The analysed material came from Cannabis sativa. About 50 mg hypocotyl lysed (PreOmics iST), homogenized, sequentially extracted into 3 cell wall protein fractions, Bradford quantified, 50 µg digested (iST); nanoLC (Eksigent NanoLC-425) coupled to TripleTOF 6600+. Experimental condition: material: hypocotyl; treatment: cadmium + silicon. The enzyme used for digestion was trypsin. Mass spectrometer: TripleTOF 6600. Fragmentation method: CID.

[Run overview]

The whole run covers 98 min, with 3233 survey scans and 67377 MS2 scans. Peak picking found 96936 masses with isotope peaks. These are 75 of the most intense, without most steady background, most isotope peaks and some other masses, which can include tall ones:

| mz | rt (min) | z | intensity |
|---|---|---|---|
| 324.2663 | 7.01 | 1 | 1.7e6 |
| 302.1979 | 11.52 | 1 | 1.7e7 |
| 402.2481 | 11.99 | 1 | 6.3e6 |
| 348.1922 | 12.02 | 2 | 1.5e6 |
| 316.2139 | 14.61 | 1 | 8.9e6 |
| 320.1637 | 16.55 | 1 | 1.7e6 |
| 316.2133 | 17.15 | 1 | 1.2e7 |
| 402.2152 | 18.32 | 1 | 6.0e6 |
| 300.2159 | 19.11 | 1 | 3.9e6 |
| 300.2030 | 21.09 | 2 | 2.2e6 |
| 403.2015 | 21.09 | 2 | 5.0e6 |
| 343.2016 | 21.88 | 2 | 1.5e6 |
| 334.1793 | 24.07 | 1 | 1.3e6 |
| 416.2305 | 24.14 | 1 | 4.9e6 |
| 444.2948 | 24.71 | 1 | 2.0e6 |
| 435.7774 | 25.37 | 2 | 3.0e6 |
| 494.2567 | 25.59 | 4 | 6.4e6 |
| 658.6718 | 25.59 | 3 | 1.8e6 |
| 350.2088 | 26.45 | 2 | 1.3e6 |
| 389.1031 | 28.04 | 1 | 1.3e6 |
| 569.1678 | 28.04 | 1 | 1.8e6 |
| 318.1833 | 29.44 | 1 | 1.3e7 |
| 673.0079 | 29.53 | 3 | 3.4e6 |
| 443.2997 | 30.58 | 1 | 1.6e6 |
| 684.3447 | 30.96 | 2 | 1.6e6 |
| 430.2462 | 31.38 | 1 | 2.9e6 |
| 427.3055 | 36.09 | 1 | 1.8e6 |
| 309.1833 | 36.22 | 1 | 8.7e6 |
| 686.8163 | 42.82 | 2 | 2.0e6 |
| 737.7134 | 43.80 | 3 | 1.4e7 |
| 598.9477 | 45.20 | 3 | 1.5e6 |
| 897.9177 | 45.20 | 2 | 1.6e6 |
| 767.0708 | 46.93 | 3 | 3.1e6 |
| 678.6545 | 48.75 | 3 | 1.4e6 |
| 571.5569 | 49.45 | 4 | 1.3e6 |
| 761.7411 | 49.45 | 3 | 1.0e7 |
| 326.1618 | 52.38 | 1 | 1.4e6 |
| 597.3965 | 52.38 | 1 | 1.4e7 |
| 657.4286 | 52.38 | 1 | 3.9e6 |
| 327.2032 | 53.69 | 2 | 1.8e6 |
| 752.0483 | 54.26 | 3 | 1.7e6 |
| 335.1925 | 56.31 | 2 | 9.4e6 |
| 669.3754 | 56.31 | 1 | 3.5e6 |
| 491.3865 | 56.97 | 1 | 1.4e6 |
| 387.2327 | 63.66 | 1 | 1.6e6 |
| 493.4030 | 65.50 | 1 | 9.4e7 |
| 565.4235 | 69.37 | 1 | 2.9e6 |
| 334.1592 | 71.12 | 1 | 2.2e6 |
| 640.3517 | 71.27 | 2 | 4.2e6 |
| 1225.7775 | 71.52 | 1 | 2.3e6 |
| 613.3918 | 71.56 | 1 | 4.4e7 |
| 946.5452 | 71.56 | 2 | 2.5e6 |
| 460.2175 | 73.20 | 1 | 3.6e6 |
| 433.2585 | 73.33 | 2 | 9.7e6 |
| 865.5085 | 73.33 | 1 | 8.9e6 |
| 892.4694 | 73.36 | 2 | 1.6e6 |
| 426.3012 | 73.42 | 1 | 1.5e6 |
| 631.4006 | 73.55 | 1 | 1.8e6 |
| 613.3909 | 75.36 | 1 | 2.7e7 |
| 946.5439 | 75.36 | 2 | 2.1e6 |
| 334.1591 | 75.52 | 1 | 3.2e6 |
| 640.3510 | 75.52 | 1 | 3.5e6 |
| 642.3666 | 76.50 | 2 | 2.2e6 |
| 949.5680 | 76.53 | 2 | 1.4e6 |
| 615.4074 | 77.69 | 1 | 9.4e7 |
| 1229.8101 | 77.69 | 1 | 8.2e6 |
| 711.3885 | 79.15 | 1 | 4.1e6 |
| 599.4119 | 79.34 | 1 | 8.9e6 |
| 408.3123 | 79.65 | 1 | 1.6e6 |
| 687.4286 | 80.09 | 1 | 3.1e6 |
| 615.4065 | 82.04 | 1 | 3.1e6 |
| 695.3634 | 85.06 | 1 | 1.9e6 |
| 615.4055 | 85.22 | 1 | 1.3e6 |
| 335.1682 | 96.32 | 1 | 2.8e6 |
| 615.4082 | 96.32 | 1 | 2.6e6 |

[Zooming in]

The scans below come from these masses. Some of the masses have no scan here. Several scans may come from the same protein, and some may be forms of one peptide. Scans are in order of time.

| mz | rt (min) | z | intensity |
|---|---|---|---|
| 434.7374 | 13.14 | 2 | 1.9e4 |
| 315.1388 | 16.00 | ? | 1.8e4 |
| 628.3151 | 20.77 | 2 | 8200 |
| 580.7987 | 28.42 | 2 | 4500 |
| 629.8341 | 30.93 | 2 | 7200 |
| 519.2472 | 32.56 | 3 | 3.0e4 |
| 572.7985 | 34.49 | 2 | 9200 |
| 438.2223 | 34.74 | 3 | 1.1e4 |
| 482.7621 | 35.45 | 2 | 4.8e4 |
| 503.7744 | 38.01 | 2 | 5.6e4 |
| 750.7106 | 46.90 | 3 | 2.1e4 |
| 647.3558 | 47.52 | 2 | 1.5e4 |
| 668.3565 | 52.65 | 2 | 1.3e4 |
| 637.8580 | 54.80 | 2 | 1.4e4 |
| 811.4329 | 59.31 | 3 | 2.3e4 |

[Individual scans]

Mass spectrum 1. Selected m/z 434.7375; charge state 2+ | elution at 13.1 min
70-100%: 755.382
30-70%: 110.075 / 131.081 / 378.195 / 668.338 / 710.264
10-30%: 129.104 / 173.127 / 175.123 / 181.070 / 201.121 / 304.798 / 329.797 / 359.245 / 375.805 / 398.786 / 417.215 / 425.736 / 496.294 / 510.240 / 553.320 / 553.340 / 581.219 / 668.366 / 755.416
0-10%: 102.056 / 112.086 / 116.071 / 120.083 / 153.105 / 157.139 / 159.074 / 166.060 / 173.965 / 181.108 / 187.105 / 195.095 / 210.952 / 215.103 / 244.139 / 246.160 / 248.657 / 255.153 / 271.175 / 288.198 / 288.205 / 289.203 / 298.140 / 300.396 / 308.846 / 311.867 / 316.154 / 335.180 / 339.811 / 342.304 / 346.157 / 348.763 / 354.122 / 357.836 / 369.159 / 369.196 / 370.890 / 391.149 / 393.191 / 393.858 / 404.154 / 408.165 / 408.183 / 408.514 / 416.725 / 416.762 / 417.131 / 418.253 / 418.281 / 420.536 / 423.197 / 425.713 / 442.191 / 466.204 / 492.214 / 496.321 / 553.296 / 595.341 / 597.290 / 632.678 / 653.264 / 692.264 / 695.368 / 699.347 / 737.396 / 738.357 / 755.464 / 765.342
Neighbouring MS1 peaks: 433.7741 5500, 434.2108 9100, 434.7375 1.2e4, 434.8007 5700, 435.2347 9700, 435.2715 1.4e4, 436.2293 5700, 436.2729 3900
Explained peaks:
246.160	y2 +AR
359.245	y3 +L
496.294	y4 +H
248.657	y4++
553.320	y5 +G
668.338	y6 +D
755.382	y7 +S
378.195	y7++
201.121	b2 +LS
316.154	b3 +D
510.240	b5 +GH
738.357	y7-NH3
298.140	b3-H2O
492.214	b5-H2O
173.127	a2
425.736	prec-H2O++
423.197	int(DGHL)
Putative IDs:
#1 LSDGHLAR (0.99)
Source protein: phosphopyruvate hydratase (LOC115709279, A0A803P3P6)

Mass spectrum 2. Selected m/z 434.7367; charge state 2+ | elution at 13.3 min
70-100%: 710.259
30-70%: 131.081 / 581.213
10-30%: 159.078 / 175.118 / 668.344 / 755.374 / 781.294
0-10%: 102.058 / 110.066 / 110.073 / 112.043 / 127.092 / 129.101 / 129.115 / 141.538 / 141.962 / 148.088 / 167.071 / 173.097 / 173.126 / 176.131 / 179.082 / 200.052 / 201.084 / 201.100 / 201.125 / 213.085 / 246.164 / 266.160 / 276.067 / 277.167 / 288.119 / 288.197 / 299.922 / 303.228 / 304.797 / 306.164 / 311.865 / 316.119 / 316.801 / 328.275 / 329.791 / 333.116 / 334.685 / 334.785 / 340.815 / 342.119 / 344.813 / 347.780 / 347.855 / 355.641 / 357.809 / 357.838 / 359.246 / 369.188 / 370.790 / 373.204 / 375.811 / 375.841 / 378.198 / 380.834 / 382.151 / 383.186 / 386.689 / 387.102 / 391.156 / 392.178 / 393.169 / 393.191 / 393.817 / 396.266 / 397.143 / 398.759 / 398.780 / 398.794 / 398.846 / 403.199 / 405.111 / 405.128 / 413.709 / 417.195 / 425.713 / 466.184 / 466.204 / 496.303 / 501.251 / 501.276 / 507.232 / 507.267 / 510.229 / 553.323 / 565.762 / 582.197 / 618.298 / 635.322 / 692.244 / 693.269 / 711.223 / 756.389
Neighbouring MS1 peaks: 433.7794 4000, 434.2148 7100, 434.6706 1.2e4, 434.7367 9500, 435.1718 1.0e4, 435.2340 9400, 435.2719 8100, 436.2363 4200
Same precursor as scan 1 and at about the same time. The peaks in common include that scan's b2, b5, y3, y4, y5, y6, y7 and y7++.
Explained peaks:
175.118	y1 +R
359.246	y3 +LA
496.303	y4 +H
553.323	y5 +G
277.167	y5++
668.344	y6 +D
334.685	y6++
755.374	y7 +S
378.198	y7++
201.125	b2 +LS
510.229	b5 +DGH
369.188	y7-H2O++
173.126	a2
110.073	imm. H
129.115	imm. R
Putative IDs:
#1 LSDGHLAR (0.98)
Source protein: phosphopyruvate hydratase (LOC115709279, A0A803P3P6)

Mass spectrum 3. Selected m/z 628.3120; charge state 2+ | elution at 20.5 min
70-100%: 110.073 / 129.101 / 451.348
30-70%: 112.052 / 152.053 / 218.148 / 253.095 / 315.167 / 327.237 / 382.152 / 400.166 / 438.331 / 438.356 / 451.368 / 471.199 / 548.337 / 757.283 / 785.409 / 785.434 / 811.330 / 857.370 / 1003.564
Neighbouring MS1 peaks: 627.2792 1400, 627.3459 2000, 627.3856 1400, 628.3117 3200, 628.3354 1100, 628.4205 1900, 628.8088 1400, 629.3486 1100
Explained peaks:
218.148	y2 +AK
785.409	y7
253.095	b2 +HD
400.166	b3 +F
471.199	b4 +A
811.330	b7 +PEN
129.101	y1-H2O
315.167	y3-NH3
382.152	b3-H2O
110.073	imm. H
Putative IDs:
#1 HDFAPENLNAK (0.99)
Source protein: Cytochrome b561 and DOMON domain-containing protein (F8388_009183, A0A7J6GJW6)

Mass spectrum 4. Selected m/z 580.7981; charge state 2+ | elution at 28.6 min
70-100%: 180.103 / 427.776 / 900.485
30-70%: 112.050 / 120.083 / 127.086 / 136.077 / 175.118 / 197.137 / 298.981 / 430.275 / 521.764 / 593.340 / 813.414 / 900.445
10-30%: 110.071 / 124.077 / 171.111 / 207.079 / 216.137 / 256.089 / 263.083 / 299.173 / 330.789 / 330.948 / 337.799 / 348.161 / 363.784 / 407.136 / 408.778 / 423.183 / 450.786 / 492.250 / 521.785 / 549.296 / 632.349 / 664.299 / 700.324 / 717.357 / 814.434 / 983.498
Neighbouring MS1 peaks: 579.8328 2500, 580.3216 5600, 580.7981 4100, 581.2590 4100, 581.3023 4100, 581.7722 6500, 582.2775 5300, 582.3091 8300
Explained peaks:
175.118	y1 +R
430.275	y4 +LAA
593.340	y5 +Y
813.414	y7 +GY
900.445	y8 +S
348.161	b3 +LM[+15.9949]S
136.077	imm. Y
Putative IDs:
#1 LM[+15.9949]SGYYLAAR (0.99)
Source protein: alpha-mannosidase (A0A803QKY2)

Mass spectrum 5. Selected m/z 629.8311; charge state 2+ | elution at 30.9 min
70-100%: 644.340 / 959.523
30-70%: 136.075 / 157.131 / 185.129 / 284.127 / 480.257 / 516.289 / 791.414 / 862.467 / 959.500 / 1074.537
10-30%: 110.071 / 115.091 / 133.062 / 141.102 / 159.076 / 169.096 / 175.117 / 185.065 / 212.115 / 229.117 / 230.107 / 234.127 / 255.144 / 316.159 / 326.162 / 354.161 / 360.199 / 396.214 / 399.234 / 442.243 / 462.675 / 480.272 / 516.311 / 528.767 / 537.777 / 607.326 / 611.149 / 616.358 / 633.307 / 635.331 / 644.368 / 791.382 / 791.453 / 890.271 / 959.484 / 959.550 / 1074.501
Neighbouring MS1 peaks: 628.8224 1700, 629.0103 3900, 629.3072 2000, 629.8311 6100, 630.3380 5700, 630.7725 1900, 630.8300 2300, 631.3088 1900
Explained peaks:
175.117	y1 +R
360.199	y3 +GQ
516.289	y5 +GV
644.340	y6 +Q
791.414	y7 +F
396.214	y7++
862.467	y8 +A
959.500	y9 +P
480.257	y9++
1074.537	y10 +D
537.777	y10++
185.129	b2 +AL
442.243	y4-NH3
528.767	y10-H2O++
157.131	a2
141.102	int(PA-CO)
169.096	int(PA)
229.117	int(LD)
Putative IDs:
#1 ALDPAFQGVGQR (0.99)
Source protein: HP domain-containing protein (A0A803P6R3)

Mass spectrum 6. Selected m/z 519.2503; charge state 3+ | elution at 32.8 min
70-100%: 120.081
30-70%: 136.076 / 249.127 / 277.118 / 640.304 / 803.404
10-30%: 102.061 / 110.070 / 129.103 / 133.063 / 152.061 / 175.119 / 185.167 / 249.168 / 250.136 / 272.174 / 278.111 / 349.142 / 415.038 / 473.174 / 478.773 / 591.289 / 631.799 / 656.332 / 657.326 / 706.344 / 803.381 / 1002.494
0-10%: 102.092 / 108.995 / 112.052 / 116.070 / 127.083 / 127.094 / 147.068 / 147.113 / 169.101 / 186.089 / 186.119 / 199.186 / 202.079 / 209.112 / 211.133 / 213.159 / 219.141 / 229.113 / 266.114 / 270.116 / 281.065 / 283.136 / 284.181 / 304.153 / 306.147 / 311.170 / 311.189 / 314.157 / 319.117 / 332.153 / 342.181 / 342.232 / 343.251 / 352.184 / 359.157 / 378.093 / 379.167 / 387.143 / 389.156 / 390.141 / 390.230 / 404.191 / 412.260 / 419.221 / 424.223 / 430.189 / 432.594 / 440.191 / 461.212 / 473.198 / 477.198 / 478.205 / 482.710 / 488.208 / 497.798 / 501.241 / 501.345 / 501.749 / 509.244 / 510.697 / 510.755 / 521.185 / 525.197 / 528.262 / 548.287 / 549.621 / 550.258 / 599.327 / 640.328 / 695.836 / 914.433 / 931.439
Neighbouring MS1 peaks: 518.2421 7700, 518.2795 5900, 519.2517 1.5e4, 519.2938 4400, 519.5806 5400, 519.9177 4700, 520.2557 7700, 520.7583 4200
Explained peaks:
175.119	y1 +R
656.332	y5
803.404	y6 +F
931.439	y7 +Q
1002.494	y8 +A
501.749	y8++
640.304	y10++ +YN
277.118	b2 +FE
914.433	y7-NH3
550.258	y9-NH3++
631.799	y10-NH3++
249.127	a2
186.089	int(NA)
461.212	int(NAQF)
110.070	imm. H
120.081	imm. F
136.076	imm. Y
Putative IDs:
#1 FEYNAQFHNVMR (0.95)
Source protein: Phytocyanin domain-containing protein (LOC115722933, A0A803Q2B7)

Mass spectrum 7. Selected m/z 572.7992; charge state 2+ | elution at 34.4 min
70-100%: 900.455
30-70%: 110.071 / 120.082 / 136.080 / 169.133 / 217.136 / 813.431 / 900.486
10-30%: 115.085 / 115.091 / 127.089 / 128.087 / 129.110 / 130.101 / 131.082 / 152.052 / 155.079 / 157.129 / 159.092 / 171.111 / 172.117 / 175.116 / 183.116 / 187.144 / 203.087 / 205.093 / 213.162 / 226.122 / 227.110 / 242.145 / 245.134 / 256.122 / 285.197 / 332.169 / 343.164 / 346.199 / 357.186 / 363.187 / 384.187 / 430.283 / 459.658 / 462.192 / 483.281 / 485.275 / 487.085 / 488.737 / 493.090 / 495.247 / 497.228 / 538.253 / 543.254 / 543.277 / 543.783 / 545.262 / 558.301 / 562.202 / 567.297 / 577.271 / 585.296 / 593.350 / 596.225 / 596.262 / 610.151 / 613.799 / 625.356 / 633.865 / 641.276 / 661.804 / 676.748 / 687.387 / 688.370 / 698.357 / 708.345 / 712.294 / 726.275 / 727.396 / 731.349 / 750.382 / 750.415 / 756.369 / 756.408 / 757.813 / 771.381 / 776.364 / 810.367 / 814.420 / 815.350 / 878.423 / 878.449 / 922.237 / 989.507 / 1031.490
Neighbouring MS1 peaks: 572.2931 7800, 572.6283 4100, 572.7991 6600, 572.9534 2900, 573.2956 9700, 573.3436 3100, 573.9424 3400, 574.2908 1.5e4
Against scan 4, the neutral mass is about 16.00 Da lighter. The peaks in common include scan 4's y1, y4, y5, y7 and y8. Shifted by that mass: scan 4's b3 to 332.169.
Explained peaks:
175.116	y1 +R
430.283	y4 +LAA
593.350	y5 +Y
756.408	y6 +Y
813.431	y7 +G
900.455	y8 +S
1031.490	y9 +M
245.134	b2 +LM
332.169	b3 +S
217.136	a2
Putative IDs:
#1 LMSGYYLAAR (0.99)
Source protein: alpha-mannosidase (A0A803QKY2)

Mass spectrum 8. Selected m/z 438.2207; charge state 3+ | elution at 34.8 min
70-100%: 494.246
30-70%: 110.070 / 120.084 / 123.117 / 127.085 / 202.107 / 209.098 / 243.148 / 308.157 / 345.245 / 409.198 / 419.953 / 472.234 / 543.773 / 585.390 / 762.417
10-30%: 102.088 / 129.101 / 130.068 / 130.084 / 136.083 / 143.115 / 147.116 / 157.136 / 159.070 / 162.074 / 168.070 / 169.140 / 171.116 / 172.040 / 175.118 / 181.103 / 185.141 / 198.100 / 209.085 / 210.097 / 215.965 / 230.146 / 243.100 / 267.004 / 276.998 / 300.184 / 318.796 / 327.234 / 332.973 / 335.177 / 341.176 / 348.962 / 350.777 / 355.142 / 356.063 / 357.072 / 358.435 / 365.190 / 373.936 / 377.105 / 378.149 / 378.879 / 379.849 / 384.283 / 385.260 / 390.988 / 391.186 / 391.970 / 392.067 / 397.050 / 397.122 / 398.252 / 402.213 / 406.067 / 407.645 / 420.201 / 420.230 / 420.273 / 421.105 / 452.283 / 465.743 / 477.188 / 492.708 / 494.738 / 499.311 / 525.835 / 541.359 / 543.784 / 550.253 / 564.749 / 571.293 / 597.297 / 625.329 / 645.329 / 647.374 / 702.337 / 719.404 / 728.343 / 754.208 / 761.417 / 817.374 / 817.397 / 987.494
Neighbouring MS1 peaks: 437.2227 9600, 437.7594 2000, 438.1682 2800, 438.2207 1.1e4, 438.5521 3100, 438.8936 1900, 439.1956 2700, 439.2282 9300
Explained peaks:
335.177	y3 +MGK
472.234	y4 +H
571.293	y5 +V
702.337	y6 +M
817.374	y7 +D
987.494	y9 +GL
494.246	y9++
543.773	y10++ +V
129.101	y1-H2O
130.084	y1-NH3
308.157	b3-H2O
110.070	imm. H
Putative IDs:
#1 EPVGLDMVHMGK (0.99)
Source protein: beta-galactosidase (F8388_018973, A0A7J6DR47)

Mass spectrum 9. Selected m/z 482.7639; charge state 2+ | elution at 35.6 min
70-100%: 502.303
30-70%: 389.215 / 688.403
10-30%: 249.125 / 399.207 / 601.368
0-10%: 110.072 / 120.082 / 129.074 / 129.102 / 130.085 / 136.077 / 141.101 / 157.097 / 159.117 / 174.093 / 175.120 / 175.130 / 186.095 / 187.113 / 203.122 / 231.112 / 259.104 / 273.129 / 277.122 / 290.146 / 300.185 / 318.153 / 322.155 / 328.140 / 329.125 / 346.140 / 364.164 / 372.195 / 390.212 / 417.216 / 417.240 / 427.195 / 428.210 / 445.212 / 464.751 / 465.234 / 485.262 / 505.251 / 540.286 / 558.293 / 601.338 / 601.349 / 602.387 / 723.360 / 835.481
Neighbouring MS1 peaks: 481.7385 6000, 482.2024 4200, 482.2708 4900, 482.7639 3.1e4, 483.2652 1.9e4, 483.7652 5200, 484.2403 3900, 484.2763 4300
Explained peaks:
175.120	y1 +R
290.146	y2 +D
389.215	y3 +V
502.303	y4 +L
601.368	y5 +V
688.403	y6 +S
835.481	y7 +F
277.122	b2 +EF
372.195	y3-NH3
259.104	b2-H2O
346.140	b3-H2O
445.212	b4-H2O
558.293	b5-H2O
249.125	a2
120.082	imm. F
Putative IDs:
#1 EFSVLVDR (0.99)
Source protein: alpha-mannosidase (A0A803QKY2)

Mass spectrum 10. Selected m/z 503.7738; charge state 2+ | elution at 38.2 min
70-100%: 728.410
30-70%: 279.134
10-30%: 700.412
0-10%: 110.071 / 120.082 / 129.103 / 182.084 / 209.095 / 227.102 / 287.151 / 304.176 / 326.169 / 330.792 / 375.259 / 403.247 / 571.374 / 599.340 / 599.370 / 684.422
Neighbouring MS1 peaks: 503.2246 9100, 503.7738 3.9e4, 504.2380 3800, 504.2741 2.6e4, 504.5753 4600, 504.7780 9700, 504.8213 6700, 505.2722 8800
Explained peaks:
182.084	y1 +Y
279.134	y2 +P
304.176	b2 +FR
403.247	b3 +V
599.370	b5 +PV
728.410	b6 +E
287.151	b2-NH3
571.374	a5
700.412	a6
209.095	int(EP-H2O)
227.102	int(EP)
120.082	imm. F
Putative IDs:
#1 FRVPVEPY (0.99)
Source protein: phosphopyruvate hydratase (LOC115709279, A0A803P3P6)

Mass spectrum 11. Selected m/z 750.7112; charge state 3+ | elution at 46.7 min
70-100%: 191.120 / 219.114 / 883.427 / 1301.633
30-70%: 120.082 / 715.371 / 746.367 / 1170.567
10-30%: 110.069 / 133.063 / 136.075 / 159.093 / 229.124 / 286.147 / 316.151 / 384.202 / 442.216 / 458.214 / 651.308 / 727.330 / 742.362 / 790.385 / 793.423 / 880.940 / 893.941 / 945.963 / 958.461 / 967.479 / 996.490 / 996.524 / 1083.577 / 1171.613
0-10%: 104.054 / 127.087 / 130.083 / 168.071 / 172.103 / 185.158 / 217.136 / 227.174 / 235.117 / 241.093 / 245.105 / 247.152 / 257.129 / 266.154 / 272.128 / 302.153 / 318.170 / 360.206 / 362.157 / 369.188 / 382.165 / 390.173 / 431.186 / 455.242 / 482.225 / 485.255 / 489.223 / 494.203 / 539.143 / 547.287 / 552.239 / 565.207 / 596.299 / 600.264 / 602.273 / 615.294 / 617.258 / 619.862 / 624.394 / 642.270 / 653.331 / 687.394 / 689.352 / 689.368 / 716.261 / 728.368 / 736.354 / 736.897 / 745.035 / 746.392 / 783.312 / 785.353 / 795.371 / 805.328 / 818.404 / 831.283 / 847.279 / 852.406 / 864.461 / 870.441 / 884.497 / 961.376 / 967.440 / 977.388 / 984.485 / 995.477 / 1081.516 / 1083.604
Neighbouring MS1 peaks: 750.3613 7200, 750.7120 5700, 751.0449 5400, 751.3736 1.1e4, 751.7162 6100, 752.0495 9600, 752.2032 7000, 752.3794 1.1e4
Explained peaks: none
Putative IDs: none found

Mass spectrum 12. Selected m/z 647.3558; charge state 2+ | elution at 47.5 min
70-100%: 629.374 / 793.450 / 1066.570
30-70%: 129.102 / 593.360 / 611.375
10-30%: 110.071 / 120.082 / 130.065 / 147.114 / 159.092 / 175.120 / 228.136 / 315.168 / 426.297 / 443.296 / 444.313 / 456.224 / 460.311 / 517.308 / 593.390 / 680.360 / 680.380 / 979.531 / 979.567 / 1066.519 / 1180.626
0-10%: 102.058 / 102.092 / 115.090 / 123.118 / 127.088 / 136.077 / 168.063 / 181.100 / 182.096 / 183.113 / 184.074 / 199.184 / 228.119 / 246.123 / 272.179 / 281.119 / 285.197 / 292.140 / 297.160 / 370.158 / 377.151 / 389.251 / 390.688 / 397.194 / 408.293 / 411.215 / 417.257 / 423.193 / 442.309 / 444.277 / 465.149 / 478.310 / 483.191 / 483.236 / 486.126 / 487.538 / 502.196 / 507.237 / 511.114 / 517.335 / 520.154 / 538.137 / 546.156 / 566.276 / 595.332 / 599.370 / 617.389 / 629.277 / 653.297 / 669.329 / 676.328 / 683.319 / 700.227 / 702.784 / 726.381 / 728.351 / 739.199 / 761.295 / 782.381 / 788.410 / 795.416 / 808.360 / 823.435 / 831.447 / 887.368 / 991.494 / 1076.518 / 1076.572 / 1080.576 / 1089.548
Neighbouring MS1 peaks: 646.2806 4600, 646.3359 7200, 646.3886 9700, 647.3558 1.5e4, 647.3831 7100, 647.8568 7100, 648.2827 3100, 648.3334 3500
Explained peaks:
175.120	y1 +R
389.251	y3 +IT
517.308	y4 +Q
680.380	y5 +Y
793.450	y6 +I
979.531	y7 +W
1066.570	y8 +S
1180.626	y9 +N
228.136	b2 +IN
315.168	b3 +S
297.160	b3-H2O
483.236	b4-H2O
136.077	imm. Y
159.092	imm. W
Putative IDs:
#1 INSWIYQITR (0.99)
Source protein: alpha-mannosidase (A0A803QKY2)

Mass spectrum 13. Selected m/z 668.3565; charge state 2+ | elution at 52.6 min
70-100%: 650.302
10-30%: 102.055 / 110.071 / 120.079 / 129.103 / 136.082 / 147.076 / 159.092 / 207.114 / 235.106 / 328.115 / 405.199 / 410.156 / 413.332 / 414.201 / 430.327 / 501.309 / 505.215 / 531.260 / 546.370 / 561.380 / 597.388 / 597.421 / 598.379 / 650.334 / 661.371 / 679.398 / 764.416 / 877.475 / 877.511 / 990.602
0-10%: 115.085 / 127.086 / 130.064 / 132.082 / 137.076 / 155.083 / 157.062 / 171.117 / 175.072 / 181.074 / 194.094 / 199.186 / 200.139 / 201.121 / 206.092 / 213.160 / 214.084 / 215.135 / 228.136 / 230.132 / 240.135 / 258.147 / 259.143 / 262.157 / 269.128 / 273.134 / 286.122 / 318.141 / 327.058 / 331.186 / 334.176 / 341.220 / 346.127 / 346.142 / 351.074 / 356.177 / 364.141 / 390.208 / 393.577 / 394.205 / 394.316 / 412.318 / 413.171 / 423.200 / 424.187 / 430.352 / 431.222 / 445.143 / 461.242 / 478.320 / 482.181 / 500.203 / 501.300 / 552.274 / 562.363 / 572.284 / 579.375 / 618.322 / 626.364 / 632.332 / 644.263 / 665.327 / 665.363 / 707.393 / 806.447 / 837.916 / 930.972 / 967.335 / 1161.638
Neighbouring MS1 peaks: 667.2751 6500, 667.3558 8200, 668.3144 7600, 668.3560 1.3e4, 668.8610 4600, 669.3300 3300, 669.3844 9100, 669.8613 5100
Explained peaks:
405.199	y3 +EEK
552.274	y4 +F
665.363	y5 +I
764.416	y6 +V
877.511	y7 +L
990.602	y8 +I
1161.638	y10 +GN
175.072	b2 +SS
346.142	b4 +GN
129.103	y1-H2O
258.147	y2-H2O
157.062	b2-H2O
214.084	b3-H2O
147.076	a2
318.141	a4
102.055	imm. E
120.079	imm. F
Putative IDs:
#1 SSGNILVIFEEK (0.85)
Source protein: beta-galactosidase (F8388_018973, A0A7J6DR47)

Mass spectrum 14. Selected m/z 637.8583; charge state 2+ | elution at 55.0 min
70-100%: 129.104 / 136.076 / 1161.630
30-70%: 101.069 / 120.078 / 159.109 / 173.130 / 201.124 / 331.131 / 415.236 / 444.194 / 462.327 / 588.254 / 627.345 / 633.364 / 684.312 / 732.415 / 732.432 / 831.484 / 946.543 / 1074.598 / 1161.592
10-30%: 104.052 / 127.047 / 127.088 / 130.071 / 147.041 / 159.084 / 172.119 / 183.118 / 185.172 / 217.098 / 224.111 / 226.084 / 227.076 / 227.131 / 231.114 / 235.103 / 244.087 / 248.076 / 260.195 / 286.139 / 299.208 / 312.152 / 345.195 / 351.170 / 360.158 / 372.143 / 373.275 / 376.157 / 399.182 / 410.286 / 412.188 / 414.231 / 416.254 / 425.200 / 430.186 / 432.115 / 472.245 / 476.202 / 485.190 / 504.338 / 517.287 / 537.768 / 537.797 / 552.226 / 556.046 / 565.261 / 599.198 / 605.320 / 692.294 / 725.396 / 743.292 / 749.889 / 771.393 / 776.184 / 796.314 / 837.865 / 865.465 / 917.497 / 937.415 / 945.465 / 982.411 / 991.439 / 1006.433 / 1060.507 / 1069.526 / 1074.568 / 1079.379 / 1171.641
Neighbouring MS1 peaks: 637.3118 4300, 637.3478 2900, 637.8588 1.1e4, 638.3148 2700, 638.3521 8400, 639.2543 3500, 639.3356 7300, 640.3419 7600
Explained peaks:
260.195	y2 +LK
373.275	y3 +L
633.364	y5 +EM
732.432	y6 +V
831.484	y7 +V
416.254	y7++
946.543	y8 +D
1074.598	y9 +Q
537.797	y9++
1161.630	y10 +S
201.124	b2 +IS
771.393	b7
129.104	y1-H2O
312.152	b3-NH3
173.130	a2
360.158	int(VEM)
104.052	imm. M
Putative IDs:
#1 ISQDVVEMLLK (0.99)
Source protein: V-type proton ATPase subunit G (F8388_008677, A0A7J6GGV2)

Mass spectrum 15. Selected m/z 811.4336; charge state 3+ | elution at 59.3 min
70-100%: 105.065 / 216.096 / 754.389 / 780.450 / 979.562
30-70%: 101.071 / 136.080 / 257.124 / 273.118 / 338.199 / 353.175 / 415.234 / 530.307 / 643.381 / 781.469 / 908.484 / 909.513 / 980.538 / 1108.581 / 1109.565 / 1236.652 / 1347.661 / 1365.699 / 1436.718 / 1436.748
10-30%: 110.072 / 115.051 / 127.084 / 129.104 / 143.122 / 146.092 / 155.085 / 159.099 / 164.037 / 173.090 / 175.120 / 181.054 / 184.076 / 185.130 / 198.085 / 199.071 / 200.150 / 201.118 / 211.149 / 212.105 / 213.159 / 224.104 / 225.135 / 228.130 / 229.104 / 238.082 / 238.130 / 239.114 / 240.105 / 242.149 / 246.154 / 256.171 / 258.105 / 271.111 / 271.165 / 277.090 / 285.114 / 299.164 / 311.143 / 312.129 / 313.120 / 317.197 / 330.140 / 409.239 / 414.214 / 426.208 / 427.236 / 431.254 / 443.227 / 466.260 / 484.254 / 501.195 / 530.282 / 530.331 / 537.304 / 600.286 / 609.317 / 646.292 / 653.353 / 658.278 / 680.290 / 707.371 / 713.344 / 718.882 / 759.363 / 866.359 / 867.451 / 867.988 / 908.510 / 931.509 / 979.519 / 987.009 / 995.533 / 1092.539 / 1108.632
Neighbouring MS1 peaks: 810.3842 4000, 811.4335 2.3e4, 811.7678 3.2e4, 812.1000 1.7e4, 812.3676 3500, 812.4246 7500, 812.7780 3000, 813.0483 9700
Explained peaks:
175.120	y1 +R
246.154	y2 +A
317.197	y3 +A
159.099	y3++
530.307	y5 +VN
643.381	y6 +I
780.450	y7 +H
908.510	y8 +Q
979.562	y9 +A
1108.581	y10 +E
1236.652	y11 +Q
1365.699	y12 +E
1436.718	y13 +A
754.389	y14++ +A
867.451	y16++ +LL
931.509	y17++ +Q
995.533	y18++ +Q
216.096	b2 +SQ
273.118	b3 +G
330.140	b4 +G
443.227	b5 +I
414.214	y4-NH3
1347.661	y12-H2O
987.009	y18-NH3++
198.085	b2-H2O
199.071	b2-NH3
312.129	b4-H2O
313.120	b4-NH3
908.484	b9-NH3
979.519	b10-NH3
415.234	a5
115.051	int(GG)
185.130	int(LA)
213.159	int(IV)
242.149	int(IQ)
257.124	int(QQ)
101.071	imm. Q
110.072	imm. H
Putative IDs:
#1 SQGGIQQLLAAEQEAQHIVNAAR (0.99)
Source protein: V-type proton ATPase subunit G (F8388_008677, A0A7J6GGV2)

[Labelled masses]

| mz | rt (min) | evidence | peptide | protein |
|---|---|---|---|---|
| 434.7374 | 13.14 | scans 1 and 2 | LSDGHLAR | phosphopyruvate hydratase (A0A803P3P6) |
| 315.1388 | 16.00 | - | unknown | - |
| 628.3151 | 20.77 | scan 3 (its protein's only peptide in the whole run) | HDFAPENLNAK | Cytochrome b561 and DOMON domain-containing protein (A0A7J6GJW6) (rests on one peptide) |
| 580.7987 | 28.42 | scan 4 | LM[+15.9949]SGYYLAAR | alpha-mannosidase (A0A803QKY2) |
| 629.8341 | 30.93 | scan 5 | ALDPAFQGVGQR | HP domain-containing protein (A0A803P6R3) |
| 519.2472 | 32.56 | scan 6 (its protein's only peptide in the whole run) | FEYNAQFHNVMR | Phytocyanin domain-containing protein (A0A803Q2B7) (rests on one peptide) |
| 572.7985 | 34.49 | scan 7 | LMSGYYLAAR | alpha-mannosidase (A0A803QKY2) |
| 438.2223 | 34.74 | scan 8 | EPVGLDMVHMGK | beta-galactosidase (A0A7J6DR47) |
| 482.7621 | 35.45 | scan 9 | EFSVLVDR | alpha-mannosidase (A0A803QKY2) |
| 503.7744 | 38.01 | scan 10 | FRVPVEPY | phosphopyruvate hydratase (A0A803P3P6) |
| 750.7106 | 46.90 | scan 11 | unknown | - |
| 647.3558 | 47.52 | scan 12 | INSWIYQITR | alpha-mannosidase (A0A803QKY2) |
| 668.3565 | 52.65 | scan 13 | SSGNILVIFEEK | beta-galactosidase (A0A7J6DR47) |
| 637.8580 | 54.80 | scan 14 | ISQDVVEMLLK | V-type proton ATPase subunit G (A0A7J6GGV2) |
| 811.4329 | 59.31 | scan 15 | SQGGIQQLLAAEQEAQHIVNAAR | V-type proton ATPase subunit G (A0A7J6GGV2) |

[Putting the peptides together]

- Scans 1, 2 and 10: 2 peptides of phosphopyruvate hydratase (LOC115709279, A0A803P3P6). These scans cover residues 27-34 and 437-444 of its 444 residues.
- Scans 4, 7, 9 and 12: 3 peptides of alpha-mannosidase (A0A803QKY2). These scans cover residues 1422-1431, 1733-1742 and 1830-1837 of its 2066 residues.
- Scans 8 and 13: 2 peptides of beta-galactosidase (F8388_018973, A0A7J6DR47). These scans cover residues 752-763 and 823-834 of its 961 residues.
- Scans 14 and 15: 2 peptides of V-type proton ATPase subunit G (F8388_008677, A0A7J6GGV2). These scans cover residues 6-28 and 93-103 of its 110 residues.